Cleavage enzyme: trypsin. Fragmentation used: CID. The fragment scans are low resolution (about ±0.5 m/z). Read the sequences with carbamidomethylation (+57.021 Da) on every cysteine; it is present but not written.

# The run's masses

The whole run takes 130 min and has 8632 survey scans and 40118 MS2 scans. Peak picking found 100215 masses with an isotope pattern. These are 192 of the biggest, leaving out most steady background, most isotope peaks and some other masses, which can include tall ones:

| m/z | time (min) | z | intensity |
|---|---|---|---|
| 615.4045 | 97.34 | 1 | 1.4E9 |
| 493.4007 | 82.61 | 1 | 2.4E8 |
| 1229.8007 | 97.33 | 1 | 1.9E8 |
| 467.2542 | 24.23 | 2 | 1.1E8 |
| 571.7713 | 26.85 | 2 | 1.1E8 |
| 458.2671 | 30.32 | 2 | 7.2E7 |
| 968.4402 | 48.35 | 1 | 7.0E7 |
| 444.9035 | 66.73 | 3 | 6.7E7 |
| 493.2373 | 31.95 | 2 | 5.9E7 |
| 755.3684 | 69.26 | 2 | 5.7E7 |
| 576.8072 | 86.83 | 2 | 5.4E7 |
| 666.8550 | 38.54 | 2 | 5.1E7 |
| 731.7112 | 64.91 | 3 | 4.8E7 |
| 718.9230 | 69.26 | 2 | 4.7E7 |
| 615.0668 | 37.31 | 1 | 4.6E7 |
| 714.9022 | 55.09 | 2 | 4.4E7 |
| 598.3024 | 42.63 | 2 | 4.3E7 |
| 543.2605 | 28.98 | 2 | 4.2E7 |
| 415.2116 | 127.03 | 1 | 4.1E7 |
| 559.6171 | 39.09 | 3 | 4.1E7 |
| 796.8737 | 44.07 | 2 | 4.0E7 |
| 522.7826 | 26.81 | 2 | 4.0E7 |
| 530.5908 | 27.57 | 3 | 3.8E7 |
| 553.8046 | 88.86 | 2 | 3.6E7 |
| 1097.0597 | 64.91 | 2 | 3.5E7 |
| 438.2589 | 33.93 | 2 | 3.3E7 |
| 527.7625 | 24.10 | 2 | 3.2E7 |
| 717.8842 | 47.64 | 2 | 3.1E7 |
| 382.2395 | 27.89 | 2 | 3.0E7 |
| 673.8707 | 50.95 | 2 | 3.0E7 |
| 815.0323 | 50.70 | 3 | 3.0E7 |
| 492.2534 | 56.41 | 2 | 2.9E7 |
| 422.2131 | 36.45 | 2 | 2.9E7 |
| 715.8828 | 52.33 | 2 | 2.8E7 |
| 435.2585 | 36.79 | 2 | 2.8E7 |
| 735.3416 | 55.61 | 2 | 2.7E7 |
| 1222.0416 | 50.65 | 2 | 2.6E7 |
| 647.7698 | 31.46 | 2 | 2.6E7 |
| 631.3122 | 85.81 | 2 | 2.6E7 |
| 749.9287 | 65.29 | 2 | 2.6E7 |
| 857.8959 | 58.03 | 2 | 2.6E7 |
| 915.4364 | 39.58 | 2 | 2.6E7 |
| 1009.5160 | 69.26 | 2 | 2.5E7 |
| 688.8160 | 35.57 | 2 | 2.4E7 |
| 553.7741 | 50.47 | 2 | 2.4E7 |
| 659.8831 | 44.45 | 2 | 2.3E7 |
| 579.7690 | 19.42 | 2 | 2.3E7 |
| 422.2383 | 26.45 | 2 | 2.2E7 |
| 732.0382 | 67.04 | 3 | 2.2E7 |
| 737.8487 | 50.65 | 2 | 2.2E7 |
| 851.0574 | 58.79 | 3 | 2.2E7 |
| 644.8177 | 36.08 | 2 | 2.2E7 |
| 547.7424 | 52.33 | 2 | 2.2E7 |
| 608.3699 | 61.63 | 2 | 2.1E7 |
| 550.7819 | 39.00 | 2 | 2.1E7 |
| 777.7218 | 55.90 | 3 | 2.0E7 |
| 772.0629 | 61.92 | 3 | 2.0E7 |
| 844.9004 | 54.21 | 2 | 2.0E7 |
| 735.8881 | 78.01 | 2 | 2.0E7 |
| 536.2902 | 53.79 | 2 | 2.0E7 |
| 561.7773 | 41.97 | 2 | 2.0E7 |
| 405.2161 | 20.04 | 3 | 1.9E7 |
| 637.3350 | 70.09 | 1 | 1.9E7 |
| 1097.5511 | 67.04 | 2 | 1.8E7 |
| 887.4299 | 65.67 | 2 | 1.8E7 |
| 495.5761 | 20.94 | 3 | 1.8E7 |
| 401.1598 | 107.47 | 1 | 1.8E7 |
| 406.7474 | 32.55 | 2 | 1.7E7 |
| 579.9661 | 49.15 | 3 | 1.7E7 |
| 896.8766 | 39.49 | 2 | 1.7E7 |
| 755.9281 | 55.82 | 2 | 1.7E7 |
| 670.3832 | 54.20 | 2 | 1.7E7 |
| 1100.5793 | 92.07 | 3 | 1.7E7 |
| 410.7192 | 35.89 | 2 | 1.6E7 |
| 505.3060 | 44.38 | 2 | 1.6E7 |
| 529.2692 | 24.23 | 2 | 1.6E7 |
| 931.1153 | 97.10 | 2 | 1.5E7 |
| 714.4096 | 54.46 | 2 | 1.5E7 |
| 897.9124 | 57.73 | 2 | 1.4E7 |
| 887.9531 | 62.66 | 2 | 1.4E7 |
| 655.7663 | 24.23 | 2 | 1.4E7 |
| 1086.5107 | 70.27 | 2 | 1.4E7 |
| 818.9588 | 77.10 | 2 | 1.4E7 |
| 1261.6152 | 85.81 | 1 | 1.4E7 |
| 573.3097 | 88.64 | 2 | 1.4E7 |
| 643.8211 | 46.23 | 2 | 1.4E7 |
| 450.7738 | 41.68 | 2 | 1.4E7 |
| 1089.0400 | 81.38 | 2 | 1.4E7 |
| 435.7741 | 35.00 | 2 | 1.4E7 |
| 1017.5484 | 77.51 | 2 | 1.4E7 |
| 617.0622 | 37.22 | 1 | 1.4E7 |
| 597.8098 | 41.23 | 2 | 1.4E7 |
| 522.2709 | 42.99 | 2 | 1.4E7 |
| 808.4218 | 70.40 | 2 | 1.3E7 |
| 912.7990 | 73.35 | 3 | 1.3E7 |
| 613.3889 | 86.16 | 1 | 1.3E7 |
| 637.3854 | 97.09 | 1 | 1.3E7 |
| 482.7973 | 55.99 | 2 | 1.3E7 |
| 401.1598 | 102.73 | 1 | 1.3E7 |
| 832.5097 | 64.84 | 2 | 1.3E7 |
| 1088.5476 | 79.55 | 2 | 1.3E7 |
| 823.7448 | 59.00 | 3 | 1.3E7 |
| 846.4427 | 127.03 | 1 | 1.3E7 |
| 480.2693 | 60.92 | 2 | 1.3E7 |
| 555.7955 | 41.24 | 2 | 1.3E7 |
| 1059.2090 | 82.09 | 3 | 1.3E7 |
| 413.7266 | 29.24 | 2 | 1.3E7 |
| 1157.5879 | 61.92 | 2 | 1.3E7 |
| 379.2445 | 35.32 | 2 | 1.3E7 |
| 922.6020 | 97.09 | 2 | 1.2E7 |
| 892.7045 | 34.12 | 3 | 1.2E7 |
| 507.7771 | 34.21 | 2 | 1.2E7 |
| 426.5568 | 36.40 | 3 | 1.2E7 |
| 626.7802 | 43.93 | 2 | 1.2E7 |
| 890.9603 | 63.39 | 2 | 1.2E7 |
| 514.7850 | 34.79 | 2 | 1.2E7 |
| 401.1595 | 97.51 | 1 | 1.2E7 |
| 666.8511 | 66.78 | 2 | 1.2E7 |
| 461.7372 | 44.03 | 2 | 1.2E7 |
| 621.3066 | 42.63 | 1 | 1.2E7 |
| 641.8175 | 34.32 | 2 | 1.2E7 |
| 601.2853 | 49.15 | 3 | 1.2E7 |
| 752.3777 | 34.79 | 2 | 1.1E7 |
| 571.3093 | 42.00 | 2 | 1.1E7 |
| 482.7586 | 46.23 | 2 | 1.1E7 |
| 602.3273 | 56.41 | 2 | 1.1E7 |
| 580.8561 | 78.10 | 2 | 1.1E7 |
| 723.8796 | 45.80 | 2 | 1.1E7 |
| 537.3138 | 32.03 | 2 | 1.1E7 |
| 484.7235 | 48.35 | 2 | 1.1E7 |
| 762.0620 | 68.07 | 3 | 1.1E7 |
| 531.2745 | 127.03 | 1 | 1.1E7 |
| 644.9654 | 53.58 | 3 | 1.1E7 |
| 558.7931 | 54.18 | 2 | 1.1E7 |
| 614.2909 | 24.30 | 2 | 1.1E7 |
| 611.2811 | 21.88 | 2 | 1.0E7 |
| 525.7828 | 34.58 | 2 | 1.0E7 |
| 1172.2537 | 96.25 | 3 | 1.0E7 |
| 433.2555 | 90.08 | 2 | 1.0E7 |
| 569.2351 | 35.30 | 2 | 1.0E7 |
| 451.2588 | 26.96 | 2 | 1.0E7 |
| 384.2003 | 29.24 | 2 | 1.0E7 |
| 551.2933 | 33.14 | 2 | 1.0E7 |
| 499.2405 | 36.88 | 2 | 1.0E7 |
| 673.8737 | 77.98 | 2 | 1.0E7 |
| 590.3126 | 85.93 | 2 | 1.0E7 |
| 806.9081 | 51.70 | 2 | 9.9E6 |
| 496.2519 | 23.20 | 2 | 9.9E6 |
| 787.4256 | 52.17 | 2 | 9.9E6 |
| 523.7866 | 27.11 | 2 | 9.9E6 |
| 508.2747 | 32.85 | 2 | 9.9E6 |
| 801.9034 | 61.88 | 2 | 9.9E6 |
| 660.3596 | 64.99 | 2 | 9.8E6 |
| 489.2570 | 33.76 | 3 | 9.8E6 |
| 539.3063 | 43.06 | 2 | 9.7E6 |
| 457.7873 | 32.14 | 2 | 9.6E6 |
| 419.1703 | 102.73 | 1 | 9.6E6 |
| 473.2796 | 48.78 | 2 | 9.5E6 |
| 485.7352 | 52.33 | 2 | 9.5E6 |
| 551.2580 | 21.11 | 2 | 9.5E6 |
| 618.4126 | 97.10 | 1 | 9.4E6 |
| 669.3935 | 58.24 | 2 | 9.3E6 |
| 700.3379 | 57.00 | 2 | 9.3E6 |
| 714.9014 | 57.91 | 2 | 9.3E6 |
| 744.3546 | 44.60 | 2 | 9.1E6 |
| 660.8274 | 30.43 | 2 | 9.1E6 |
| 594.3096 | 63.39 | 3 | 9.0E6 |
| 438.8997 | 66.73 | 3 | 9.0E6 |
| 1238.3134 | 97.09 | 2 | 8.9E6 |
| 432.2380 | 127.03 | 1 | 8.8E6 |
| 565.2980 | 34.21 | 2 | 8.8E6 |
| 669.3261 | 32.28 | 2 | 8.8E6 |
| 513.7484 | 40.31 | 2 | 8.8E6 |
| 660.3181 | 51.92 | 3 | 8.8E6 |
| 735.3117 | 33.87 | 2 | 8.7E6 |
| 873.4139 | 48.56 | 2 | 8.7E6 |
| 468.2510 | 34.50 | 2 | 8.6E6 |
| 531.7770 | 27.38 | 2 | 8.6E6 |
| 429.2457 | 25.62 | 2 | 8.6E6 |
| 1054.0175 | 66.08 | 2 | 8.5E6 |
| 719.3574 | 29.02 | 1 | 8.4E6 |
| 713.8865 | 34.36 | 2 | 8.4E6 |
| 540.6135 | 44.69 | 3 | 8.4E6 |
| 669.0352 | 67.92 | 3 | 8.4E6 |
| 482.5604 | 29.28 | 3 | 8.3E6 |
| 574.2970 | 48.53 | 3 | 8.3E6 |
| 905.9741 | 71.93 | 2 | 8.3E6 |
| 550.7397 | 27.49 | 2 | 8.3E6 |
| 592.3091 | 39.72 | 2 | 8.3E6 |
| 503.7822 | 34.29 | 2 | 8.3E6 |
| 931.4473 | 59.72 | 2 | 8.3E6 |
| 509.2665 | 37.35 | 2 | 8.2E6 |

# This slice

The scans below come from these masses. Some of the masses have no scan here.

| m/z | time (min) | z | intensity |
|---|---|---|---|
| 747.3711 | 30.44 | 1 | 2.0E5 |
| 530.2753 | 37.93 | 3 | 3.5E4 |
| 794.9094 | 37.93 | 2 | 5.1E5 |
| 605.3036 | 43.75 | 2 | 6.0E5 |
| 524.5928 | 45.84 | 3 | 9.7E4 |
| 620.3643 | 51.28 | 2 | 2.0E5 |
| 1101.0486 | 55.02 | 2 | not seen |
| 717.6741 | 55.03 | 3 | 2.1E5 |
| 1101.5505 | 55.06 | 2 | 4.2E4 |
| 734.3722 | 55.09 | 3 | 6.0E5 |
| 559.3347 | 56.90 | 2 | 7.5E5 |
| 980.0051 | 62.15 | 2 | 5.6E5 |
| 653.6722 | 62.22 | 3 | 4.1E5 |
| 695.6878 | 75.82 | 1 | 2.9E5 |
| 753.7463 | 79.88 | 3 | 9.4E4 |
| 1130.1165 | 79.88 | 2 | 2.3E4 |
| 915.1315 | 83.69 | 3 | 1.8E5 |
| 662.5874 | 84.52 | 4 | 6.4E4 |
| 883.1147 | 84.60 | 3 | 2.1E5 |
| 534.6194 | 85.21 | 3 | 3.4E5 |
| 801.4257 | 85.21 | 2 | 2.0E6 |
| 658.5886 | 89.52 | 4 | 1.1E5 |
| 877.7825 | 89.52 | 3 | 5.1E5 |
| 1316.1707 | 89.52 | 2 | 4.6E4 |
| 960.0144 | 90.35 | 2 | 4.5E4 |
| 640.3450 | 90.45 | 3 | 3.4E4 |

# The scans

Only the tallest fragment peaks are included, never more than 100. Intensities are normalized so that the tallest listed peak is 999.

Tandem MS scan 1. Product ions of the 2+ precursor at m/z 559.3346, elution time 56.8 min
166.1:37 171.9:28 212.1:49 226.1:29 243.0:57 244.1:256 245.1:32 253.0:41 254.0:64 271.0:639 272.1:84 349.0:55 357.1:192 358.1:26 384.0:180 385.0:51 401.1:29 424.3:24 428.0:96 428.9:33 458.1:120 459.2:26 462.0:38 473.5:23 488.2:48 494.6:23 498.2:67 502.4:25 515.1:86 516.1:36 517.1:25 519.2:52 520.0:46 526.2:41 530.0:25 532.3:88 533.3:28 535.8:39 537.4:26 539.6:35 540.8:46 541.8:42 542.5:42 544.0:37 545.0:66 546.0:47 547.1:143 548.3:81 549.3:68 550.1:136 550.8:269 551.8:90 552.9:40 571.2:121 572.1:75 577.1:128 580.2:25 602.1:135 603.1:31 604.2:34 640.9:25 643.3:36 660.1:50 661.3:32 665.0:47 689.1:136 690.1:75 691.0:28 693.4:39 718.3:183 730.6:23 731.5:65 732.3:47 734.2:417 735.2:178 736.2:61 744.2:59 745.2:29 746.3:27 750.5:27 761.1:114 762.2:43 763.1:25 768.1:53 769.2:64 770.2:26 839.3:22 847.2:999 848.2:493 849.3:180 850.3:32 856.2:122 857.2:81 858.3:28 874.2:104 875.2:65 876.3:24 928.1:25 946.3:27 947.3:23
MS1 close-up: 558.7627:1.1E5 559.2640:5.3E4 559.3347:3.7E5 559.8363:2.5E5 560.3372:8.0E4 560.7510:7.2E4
Potential peptides:
- NGVLYITIPK: almost certain, 99%
Assigned peaks: {"b2": 171.9, "a3": 243.0, "y2": 244.1, "b3-H2O": 253.0, "b3-NH3": 254.0, "b3": 271.0, "y3": 357.1, "y3 M+1": 358.1, "b4": 384.0, "b4 M+1": 385.0, "y4": 458.1, "y4 M+1": 459.2, "b5-NH3": 530.0, "b5": 547.1, "precursor-H2O^2": 550.1, "y5": 571.2, "y6": 734.2, "y6 M+1": 735.2, "b7-NH3": 744.2, "b7-NH3 M+1": 745.2, "b7": 761.1, "b7 M+1": 762.2, "y7": 847.2, "y7 M+1": 848.2, "b8-H2O": 856.2, "b8-H2O M+1": 857.2, "b8": 874.2, "b8 M+1": 875.2, "y8": 946.3}

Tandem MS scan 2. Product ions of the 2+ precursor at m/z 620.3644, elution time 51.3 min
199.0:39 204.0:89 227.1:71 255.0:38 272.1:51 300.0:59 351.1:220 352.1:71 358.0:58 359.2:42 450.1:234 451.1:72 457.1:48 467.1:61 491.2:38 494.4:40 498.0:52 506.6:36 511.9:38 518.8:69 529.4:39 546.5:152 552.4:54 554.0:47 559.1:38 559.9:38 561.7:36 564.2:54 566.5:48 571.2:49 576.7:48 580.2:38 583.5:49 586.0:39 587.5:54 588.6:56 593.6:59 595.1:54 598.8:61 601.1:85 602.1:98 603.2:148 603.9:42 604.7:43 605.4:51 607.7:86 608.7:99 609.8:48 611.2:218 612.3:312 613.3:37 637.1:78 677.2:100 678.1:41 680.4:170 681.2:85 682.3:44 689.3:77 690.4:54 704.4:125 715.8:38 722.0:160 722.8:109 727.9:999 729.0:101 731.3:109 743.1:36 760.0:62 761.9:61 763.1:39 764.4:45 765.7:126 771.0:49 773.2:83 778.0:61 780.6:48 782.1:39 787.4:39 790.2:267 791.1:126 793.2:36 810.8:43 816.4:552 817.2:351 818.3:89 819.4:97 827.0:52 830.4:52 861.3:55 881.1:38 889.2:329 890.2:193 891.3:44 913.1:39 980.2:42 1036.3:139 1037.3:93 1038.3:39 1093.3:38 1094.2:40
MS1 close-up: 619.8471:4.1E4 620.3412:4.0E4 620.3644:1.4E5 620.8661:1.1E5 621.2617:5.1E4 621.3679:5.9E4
Potential peptides:
- (pyro)-QAQRPLIVFGK: almost certain, 99%
Assigned peaks: {"y2": 204.0, "y3": 351.1, "y3 M+1": 352.1, "y4 or b4-NH3": 450.1, "b4": 467.1, "b5": 564.2, "precursor-H2O^2": 611.2, "precursor-NH3^2": 612.3, "b6": 677.2, "b6 M+1": 678.1, "y7 or b7-NH3": 773.2, "b7": 790.2, "b7 M+1": 791.1, "b8": 889.2, "b8 M+1": 890.2, "b9": 1036.3, "b9 M+1": 1037.3, "b10": 1093.3}

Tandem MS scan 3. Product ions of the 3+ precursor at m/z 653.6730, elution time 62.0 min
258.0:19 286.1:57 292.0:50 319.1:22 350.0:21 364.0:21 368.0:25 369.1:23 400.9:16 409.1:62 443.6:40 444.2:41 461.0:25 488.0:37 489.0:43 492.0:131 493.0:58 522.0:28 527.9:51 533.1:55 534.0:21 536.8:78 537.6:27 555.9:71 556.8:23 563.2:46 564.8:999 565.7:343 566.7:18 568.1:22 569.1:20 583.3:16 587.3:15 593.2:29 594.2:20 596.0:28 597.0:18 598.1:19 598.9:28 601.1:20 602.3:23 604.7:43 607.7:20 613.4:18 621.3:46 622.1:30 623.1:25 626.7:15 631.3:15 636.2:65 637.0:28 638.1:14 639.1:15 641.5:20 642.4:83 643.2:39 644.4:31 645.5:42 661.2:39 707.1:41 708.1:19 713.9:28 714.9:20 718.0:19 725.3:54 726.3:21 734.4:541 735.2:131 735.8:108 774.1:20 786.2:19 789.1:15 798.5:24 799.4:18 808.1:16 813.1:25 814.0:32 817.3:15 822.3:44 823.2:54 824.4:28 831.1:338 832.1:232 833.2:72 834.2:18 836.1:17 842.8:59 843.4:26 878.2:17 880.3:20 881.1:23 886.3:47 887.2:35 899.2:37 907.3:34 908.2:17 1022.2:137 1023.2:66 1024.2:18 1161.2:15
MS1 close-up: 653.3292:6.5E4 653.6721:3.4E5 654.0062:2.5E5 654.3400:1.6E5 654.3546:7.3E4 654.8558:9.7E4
Potential peptides:
- SLYQPELPPCLQGTTVR: almost certain, 99%
Assigned peaks: {"b3": 364.0, "b4": 492.0, "b4 M+1": 493.0, "y5": 533.1, "y5 M+1": 534.0, "y10^2": 564.8, "y11^2": 621.3, "y6": 661.2, "y13^2": 734.4, "b7": 831.1, "b7 M+1": 832.1}

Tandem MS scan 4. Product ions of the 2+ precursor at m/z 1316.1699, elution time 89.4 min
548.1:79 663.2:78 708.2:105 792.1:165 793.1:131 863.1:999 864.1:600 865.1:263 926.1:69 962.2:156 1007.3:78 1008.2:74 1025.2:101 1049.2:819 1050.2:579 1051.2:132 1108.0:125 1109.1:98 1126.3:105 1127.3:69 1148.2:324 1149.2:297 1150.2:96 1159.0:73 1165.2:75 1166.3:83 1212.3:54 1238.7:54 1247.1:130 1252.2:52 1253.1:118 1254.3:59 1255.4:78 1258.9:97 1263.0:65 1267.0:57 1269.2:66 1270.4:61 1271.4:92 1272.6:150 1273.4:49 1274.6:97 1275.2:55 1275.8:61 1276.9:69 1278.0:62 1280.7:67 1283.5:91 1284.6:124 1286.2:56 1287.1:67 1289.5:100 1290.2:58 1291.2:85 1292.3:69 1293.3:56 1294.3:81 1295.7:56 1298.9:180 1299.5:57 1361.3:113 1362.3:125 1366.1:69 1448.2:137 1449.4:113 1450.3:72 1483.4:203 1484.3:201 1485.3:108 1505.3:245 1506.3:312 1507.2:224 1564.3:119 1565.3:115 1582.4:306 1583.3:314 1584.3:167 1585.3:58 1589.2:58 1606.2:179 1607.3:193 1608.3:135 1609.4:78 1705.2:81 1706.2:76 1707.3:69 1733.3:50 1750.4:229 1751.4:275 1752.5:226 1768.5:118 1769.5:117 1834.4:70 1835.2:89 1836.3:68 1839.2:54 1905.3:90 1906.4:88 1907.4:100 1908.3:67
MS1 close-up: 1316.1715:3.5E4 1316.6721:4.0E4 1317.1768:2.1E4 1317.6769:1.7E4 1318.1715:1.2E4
Potential peptides:
- AAAAAGLTVAEVTGSNVVSVAEDELMR: almost certain, 99%
Assigned peaks: {"y4": 548.1, "y5": 663.2, "b9-H2O": 708.2, "y6": 792.1, "y7": 863.1, "y7 M+1": 864.1, "b11": 926.1, "y8": 962.2, "b12-H2O": 1007.3, "b12": 1025.2, "y9": 1049.2, "y9 M+1": 1050.2, "b13": 1126.3, "b13 M+1": 1127.3, "y10": 1148.2, "y10 M+1": 1149.2, "b14-H2O": 1165.2, "y11": 1247.1, "b15-H2O": 1252.2, "y12": 1361.3, "y13": 1448.2, "y13 M+1": 1449.4, "b17": 1483.4, "b17 M+1": 1484.3, "y14": 1505.3, "b18": 1582.4, "b18 M+1": 1583.3, "b20": 1768.5, "b20 M+1": 1769.5}

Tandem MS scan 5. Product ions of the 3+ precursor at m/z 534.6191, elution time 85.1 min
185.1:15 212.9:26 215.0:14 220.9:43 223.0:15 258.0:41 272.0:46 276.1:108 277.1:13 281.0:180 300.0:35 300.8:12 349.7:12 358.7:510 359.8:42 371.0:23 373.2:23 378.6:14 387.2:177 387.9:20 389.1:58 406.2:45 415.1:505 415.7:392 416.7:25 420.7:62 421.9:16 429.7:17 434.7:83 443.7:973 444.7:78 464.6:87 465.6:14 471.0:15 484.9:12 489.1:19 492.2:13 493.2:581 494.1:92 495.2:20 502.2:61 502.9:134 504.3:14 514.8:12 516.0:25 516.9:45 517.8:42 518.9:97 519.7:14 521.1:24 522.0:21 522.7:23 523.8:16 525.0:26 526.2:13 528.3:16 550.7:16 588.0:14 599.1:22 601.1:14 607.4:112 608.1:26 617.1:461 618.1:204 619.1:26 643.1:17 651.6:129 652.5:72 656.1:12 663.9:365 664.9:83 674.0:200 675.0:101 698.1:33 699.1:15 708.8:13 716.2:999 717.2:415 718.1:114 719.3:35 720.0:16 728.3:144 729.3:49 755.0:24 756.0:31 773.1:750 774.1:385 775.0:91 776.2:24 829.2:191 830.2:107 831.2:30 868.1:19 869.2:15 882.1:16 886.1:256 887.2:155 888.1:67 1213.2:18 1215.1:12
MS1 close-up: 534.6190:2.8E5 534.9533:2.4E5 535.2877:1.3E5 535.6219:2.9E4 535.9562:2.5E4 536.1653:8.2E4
Potential peptides:
- WIGDSDVIVDLLEK: almost certain, 99%
Assigned peaks: {"y2-H2O": 258.0, "a2": 272.0, "y2": 276.1, "b2": 300.0, "y6^2": 358.7, "y3-H2O": 371.0, "b7^2": 387.2, "y3": 389.1, "y7^2": 415.1, "b8-H2O^2": 434.7, "b8^2": 443.7, "y8^2": 464.6, "b9^2": 493.2, "y4": 502.2, "y5-H2O": 599.1, "b11^2": 607.4, "y5": 617.1, "y5 M+1": 618.1, "y12^2": 651.6, "b12^2": 663.9, "b6": 674.0, "b6 M+1": 675.0, "y6": 716.2, "y6 M+1": 717.2, "b13^2": 728.3, "b7-H2O": 755.0, "b7": 773.1, "b7 M+1": 774.1, "y7": 829.2, "y7 M+1": 830.2, "b8": 886.1, "b8 M+1": 887.2}

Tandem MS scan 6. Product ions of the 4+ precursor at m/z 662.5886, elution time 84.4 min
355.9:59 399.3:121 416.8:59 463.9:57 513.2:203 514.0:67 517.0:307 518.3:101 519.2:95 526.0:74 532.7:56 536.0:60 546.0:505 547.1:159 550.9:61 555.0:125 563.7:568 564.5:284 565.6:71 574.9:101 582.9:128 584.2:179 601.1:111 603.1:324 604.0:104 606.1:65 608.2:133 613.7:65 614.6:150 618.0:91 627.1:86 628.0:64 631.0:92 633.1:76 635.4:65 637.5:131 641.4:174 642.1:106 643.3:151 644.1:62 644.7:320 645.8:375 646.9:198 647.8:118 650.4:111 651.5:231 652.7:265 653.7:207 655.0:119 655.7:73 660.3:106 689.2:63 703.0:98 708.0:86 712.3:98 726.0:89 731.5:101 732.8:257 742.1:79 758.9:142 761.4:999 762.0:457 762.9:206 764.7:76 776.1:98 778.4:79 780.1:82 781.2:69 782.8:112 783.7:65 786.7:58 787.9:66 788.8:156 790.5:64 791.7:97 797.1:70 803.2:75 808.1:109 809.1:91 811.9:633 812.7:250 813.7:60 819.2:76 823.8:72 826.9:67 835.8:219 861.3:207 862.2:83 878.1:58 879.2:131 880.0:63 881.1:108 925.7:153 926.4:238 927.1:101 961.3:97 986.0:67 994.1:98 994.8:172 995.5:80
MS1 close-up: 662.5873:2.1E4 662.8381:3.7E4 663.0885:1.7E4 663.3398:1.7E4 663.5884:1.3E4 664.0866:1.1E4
Potential peptides:
- AAAAAGLTVAEVTGSNVVSVAEDELM(ox)R: almost certain, 99%
Assigned peaks: {"b13^2": 563.7, "y13^2": 732.8, "y14^2": 761.4, "y15^2": 811.9, "y16^2 or y7-H2O": 861.3, "b11 or y17^2": 926.4}

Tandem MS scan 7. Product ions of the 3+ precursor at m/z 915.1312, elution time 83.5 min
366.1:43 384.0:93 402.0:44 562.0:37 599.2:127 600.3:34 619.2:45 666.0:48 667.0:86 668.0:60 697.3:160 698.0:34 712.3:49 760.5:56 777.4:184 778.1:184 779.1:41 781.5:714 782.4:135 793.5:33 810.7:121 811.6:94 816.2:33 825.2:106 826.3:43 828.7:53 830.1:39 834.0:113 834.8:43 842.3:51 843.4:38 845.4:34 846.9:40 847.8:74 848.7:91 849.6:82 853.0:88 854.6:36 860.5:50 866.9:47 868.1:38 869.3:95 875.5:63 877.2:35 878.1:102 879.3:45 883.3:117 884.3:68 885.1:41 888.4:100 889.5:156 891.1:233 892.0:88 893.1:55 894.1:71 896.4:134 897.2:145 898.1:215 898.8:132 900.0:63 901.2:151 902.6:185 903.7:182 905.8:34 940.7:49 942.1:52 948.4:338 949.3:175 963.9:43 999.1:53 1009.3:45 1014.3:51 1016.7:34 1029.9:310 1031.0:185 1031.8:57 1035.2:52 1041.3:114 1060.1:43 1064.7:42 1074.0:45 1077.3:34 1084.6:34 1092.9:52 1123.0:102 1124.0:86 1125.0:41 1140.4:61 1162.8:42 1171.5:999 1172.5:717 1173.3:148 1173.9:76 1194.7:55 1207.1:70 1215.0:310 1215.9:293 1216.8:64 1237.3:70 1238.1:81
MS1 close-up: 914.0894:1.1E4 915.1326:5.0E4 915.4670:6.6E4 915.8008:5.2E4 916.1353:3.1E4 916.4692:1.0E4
Potential peptides:
- EGQSPWYDNLCRPVTDLIPLIEK: almost certain, 99%
Assigned peaks: {"b4": 402.0, "y5": 599.2, "y5 M+1": 600.3, "y12^2": 697.3, "y13^2": 777.4, "y19^3": 781.5, "y20^3": 810.7, "y14^2": 834.0, "y15^2": 891.1, "b15^2": 902.6, "y8": 940.7, "y16^2": 948.4, "y17^2": 1029.9, "y18^2": 1123.0, "y19^2": 1171.5, "y20^2": 1215.0}

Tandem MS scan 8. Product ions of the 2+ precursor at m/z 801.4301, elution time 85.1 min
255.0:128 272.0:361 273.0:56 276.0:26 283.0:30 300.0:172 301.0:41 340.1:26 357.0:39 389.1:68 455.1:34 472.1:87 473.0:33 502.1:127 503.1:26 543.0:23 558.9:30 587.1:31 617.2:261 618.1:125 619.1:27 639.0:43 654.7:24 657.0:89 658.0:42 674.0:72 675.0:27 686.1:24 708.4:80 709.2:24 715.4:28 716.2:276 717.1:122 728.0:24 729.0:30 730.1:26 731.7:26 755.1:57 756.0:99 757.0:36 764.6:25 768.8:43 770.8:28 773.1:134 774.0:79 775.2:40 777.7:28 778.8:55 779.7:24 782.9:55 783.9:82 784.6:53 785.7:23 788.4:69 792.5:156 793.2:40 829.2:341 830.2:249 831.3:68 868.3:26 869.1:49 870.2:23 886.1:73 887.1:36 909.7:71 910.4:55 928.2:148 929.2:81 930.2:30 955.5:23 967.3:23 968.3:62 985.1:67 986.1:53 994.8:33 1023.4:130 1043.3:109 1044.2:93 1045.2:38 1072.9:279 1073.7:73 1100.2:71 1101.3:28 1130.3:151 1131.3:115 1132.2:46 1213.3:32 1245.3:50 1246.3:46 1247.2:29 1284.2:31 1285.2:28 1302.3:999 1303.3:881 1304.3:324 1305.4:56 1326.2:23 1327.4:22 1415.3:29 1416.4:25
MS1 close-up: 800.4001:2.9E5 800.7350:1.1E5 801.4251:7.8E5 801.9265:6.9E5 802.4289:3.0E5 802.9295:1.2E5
Same neutral mass as scan 5, in a different charge state and at about the same time. Shared peaks include scan 5's b7, b8, y2, y3, y4, y5, y6 and y7.
Potential peptides:
- WIGDSDVIVDLLEK: highly likely, 90%
Assigned peaks: {"a2": 272.0, "y2": 276.0, "b2": 300.0, "b3": 357.0, "y3": 389.1, "b4": 472.1, "b4 M+1": 473.0, "y4": 502.1, "y4 M+1": 503.1, "b5": 558.9, "y5": 617.2, "y5 M+1": 618.1, "b6-NH3": 657.0, "b6-NH3 M+1": 658.0, "b6": 674.0, "b6 M+1": 675.0, "y13^2": 708.4, "y6": 716.2, "y6 M+1": 717.1, "b7-H2O": 755.1, "b7": 773.1, "b7 M+1": 774.0, "precursor-H2O^2": 792.5, "y7": 829.2, "b8-H2O": 868.3, "b8": 886.1, "b8 M+1": 887.1, "y8": 928.2, "y8 M+1": 929.2, "b9-H2O": 967.3, "y9": 1043.3, "b10": 1100.2, "b10 M+1": 1101.3, "y10": 1130.3, "y10 M+1": 1131.3, "b11": 1213.3, "y12": 1302.3, "y12 M+1": 1303.3}

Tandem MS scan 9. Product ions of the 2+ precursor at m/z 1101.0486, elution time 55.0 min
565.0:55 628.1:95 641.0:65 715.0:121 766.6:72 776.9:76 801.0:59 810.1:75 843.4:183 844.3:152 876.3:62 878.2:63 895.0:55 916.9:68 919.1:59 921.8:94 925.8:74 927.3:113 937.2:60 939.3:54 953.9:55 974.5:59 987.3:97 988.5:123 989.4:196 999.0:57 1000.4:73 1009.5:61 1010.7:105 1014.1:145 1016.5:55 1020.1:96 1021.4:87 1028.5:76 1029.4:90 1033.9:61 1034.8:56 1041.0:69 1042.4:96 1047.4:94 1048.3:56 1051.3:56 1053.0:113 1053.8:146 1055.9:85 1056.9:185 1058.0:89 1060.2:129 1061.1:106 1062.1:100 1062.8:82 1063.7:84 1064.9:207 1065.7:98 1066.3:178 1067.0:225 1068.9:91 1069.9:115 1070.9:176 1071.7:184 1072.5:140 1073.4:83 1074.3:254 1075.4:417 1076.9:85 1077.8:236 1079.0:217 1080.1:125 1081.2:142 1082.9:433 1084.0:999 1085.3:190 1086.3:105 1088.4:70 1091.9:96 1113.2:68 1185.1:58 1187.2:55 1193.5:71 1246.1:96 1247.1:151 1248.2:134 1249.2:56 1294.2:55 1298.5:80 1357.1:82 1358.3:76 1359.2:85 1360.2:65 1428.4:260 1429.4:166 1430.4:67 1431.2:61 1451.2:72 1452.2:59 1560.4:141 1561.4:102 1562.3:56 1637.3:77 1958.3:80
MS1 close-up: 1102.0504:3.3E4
Potential peptides:
- SHGPYVCGETVTAVDLSLAPK: highly likely, 90%
Assigned peaks: {"b9": 987.3, "b10": 1088.4, "precursor-H2O^2": 1091.9}

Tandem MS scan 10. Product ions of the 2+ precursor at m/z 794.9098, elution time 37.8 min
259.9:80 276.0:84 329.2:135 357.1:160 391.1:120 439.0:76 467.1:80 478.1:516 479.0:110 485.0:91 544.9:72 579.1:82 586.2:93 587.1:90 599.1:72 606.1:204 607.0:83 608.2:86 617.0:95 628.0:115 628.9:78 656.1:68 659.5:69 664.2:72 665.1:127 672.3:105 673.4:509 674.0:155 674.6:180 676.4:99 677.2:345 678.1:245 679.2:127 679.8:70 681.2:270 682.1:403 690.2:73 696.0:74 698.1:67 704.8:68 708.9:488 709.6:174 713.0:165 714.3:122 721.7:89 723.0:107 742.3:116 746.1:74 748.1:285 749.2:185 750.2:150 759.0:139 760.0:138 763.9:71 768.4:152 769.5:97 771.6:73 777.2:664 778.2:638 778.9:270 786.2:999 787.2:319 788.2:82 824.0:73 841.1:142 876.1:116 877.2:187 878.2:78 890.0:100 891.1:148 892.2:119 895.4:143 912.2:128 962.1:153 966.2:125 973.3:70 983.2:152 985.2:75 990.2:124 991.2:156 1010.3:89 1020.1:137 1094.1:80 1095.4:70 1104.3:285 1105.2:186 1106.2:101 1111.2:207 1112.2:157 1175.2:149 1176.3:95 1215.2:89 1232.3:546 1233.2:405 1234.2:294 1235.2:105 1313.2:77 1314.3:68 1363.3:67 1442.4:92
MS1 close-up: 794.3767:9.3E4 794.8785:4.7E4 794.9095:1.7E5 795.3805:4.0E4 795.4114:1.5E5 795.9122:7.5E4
Potential peptides:
- ATAIGANNQAAQSMLK: almost certain, 99%
Assigned peaks: {"y2": 259.9, "b4": 357.1, "y3": 391.1, "b6-H2O": 467.1, "y4": 478.1, "y4 M+1": 479.0, "b6": 485.0, "b7": 599.1, "y5": 606.1, "y5 M+1": 607.0, "y13-H2O^2": 664.2, "y13^2": 673.4, "y6": 677.2, "b8-NH3": 696.0, "y14^2": 708.9, "b8": 713.0, "y7": 748.1, "b9-NH3": 824.0, "b9": 841.1, "y8": 876.1, "b10": 912.2, "b11-NH3": 966.2, "y9-NH3": 973.3, "b11": 983.2, "y9": 990.2, "y10": 1104.3, "y10 M+1": 1105.2, "b12": 1111.2, "b12 M+1": 1112.2, "y11": 1175.2, "y11 M+1": 1176.3, "y12": 1232.3, "y12 M+1": 1233.2, "b15": 1442.4}

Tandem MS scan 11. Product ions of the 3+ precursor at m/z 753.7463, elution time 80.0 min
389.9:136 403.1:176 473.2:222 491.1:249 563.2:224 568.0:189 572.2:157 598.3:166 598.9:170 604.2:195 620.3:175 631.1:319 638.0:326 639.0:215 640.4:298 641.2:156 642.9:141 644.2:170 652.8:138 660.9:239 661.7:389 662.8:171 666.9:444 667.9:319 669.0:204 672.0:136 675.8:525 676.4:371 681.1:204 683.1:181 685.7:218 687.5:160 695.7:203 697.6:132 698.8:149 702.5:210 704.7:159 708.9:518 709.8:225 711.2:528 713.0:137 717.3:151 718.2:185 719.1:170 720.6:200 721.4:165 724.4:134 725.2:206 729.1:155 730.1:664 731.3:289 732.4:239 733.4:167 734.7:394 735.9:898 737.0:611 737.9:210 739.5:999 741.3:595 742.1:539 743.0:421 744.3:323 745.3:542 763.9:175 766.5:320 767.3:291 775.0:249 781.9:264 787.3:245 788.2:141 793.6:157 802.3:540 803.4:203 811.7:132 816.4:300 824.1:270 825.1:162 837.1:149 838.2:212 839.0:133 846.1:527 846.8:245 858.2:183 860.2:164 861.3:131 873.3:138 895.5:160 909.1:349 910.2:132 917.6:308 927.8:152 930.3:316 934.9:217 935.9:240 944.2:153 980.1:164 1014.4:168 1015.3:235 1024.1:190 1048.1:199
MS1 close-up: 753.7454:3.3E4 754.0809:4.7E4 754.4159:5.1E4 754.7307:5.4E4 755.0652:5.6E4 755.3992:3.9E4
Potential peptides:
- LVVGDIAGLAPGTGTLSVFTNEK: almost certain, 99%
Assigned peaks: {"y3": 389.9, "y4": 491.1, "y5": 638.0, "b15^2": 661.7, "y13^2": 675.8, "y14^2": 711.2, "b16^2": 718.2, "b8": 725.2, "b18-H2O^2": 802.3, "y7": 824.1, "y7 M+1": 825.1, "b9": 838.2, "b10": 909.1, "b10 M+1": 910.2}

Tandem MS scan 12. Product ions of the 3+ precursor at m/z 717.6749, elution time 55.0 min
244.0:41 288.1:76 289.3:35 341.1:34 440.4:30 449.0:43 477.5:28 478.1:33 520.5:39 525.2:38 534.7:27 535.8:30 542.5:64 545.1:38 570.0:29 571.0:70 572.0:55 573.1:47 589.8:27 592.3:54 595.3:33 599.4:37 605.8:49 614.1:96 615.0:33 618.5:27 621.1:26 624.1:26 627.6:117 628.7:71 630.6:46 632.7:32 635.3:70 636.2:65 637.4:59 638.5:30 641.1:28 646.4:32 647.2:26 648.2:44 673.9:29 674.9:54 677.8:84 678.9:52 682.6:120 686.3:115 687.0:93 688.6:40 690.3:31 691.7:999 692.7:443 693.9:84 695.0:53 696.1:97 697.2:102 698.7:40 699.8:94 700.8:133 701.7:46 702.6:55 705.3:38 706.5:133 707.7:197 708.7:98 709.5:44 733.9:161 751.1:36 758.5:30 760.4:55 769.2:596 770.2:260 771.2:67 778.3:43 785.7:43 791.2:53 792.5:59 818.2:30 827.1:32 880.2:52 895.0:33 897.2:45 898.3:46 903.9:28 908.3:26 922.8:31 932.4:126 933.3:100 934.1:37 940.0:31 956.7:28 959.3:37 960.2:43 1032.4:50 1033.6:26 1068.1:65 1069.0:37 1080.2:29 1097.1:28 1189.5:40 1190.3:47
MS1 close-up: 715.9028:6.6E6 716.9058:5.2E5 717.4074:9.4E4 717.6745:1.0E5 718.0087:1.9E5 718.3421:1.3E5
Potential peptides:
- PSCHDVMIGAWQPTPADIR: almost certain, 99%
Assigned peaks: {"y2": 288.1, "b11^2": 627.6, "b12-H2O^2": 682.6, "b12^2": 691.7, "b6": 696.1, "y7": 769.2, "y7 M+1": 770.2, "b7": 827.1, "y8": 897.2, "b17^2": 932.4}

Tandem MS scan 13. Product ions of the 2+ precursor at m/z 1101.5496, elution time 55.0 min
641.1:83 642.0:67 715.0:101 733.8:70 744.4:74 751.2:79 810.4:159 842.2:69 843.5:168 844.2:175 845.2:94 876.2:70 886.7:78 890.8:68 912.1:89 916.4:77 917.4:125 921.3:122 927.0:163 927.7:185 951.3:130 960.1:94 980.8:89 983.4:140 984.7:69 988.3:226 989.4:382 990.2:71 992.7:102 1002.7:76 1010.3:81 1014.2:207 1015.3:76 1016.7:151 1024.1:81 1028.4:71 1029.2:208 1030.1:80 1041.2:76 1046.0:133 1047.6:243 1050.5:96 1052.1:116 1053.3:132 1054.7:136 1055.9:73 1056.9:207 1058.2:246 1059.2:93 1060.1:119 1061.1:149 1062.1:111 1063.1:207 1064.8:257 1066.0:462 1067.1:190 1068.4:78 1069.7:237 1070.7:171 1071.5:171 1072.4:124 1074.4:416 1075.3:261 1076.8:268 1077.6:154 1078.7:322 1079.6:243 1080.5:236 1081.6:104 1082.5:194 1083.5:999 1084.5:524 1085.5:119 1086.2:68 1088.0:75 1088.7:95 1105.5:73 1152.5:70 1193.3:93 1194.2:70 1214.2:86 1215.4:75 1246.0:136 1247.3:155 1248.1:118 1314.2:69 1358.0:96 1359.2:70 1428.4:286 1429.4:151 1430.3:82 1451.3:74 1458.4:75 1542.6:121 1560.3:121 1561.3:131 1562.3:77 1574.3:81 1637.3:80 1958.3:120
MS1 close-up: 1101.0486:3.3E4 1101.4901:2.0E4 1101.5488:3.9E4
Potential peptides:
- SHGPYVCGETVTAVDLSLAPK selected as M+1: about even, 50%
Assigned peaks: {"b6": 641.1, "y17^2": 912.1, "y19^2": 989.4}

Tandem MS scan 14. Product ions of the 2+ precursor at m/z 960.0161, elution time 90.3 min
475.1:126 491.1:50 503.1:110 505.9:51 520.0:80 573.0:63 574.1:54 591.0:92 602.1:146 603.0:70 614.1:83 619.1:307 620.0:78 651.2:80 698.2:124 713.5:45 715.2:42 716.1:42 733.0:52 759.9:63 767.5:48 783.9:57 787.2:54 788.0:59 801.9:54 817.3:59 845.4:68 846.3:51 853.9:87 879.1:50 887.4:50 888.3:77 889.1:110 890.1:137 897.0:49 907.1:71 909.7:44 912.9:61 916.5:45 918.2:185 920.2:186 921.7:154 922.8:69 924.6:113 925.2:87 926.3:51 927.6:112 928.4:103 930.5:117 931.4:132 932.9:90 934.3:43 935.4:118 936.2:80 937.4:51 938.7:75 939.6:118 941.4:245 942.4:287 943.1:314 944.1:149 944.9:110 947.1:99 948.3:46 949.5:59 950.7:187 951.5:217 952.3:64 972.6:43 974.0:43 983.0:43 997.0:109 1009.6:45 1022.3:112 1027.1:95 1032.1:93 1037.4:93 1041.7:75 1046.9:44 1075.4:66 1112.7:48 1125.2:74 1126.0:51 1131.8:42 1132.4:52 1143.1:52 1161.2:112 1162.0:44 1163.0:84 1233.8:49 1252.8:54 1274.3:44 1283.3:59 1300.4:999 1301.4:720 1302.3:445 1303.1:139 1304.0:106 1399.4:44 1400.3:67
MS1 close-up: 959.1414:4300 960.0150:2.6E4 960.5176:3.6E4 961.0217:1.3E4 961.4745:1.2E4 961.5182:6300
Potential peptides:
- QLDYVPATIMALEEVVK: highly likely, 95%
Assigned peaks: {"b4-NH3": 503.1, "b4": 520.0, "a5": 591.0, "b5-NH3 or y11^2": 602.1, "b5": 619.1, "b5 M+1": 620.0, "b6-H2O or y6-H2O": 698.2, "b8": 888.3, "y8": 918.2, "precursor-H2O^2": 950.7, "y12": 1300.4, "y12 M+1": 1301.4, "y13": 1399.4}

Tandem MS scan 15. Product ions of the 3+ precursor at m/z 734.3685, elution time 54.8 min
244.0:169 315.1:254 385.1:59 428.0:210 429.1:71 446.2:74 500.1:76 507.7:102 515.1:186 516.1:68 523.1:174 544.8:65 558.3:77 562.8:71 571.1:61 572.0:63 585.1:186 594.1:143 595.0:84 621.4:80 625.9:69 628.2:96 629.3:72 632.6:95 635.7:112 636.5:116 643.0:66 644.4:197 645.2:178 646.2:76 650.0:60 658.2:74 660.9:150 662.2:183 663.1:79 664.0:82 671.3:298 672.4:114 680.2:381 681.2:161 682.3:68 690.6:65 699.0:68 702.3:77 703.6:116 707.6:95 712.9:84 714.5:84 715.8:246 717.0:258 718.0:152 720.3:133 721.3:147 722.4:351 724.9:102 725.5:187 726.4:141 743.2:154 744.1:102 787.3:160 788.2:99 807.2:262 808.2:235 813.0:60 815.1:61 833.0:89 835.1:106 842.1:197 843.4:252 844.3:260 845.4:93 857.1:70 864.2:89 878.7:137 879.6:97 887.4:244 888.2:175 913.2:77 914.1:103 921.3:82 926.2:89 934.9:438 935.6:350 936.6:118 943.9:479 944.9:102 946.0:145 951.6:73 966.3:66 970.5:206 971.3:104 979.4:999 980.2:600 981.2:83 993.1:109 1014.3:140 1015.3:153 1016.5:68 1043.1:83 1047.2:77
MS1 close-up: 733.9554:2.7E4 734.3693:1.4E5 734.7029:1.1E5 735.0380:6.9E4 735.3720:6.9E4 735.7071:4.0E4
Potential peptides:
- SHGPYVCGETVTAVDLSLAPK: almost certain, 99%
Assigned peaks: {"y2": 244.0, "y3": 315.1, "y4": 428.0, "y4 M+1": 429.1, "y10^2": 507.7, "y5": 515.1, "y5 M+1": 516.1, "b11^2": 594.1, "y6": 628.2, "b13^2": 680.2, "y7": 743.2, "b15^2": 787.3, "y8": 842.1, "b17^2": 887.4, "y9": 913.2, "b18-H2O^2": 934.9, "b18^2": 943.9, "b19^2": 979.4, "y10": 1014.3}

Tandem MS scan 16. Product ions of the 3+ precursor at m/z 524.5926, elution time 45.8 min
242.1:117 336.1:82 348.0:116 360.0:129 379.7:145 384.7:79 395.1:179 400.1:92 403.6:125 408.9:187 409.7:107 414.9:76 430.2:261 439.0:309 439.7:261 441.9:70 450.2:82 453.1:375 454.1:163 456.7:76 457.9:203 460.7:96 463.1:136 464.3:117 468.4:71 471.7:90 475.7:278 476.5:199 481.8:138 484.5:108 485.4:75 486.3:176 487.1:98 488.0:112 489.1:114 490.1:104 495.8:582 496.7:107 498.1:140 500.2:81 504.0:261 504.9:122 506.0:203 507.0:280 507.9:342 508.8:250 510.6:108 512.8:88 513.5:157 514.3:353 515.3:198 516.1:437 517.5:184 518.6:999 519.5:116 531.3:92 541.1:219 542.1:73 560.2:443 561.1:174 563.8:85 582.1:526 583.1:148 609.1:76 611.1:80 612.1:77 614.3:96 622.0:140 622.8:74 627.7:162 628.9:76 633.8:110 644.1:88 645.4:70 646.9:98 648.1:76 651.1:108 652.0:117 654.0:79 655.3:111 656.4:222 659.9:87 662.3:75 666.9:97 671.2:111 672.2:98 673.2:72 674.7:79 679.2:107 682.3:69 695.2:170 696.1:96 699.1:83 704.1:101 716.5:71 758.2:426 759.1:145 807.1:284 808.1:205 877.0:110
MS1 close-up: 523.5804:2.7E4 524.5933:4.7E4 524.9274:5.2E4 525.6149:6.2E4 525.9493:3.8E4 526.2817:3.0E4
Potential peptides:
- AQHVGEPSALEFMR: highly likely, 95%
Assigned peaks: {"b9^2": 439.0, "y3": 453.1, "y8^2": 475.7, "b10^2": 495.8, "precursor-H2O^3": 518.6, "b11^2": 560.2, "y4": 582.1, "y4 M+1": 583.1, "b12^2": 633.8}

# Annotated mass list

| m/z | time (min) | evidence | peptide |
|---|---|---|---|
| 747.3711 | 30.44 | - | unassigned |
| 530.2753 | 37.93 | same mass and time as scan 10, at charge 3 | ATAIGANNQAAQSMLK |
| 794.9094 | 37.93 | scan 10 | ATAIGANNQAAQSMLK |
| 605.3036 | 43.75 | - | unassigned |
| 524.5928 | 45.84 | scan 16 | AQHVGEPSALEFMR |
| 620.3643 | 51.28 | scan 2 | (pyro)-QAQRPLIVFGK |
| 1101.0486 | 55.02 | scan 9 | SHGPYVCGETVTAVDLSLAPK |
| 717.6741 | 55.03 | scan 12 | PSCHDVMIGAWQPTPADIR |
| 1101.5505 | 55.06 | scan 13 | SHGPYVCGETVTAVDLSLAPK selected as M+1 (uncertain) |
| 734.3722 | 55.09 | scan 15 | SHGPYVCGETVTAVDLSLAPK |
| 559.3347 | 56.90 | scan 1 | NGVLYITIPK |
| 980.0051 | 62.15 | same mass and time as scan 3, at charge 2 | SLYQPELPPCLQGTTVR |
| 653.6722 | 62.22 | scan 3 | SLYQPELPPCLQGTTVR |
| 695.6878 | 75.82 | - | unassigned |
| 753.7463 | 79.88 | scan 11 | LVVGDIAGLAPGTGTLSVFTNEK |
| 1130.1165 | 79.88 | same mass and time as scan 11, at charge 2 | LVVGDIAGLAPGTGTLSVFTNEK |
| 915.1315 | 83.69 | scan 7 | EGQSPWYDNLCRPVTDLIPLIEK |
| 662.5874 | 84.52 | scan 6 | AAAAAGLTVAEVTGSNVVSVAEDELM(ox)R |
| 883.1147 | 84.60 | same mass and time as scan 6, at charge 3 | AAAAAGLTVAEVTGSNVVSVAEDELM(ox)R |
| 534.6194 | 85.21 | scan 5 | WIGDSDVIVDLLEK |
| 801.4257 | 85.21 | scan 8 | WIGDSDVIVDLLEK |
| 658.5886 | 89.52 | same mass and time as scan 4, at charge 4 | AAAAAGLTVAEVTGSNVVSVAEDELMR |
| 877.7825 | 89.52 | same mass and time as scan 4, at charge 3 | AAAAAGLTVAEVTGSNVVSVAEDELMR |
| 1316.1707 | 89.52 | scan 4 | AAAAAGLTVAEVTGSNVVSVAEDELMR |
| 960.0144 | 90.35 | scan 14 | QLDYVPATIMALEEVVK |
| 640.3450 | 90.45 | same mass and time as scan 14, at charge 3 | QLDYVPATIMALEEVVK |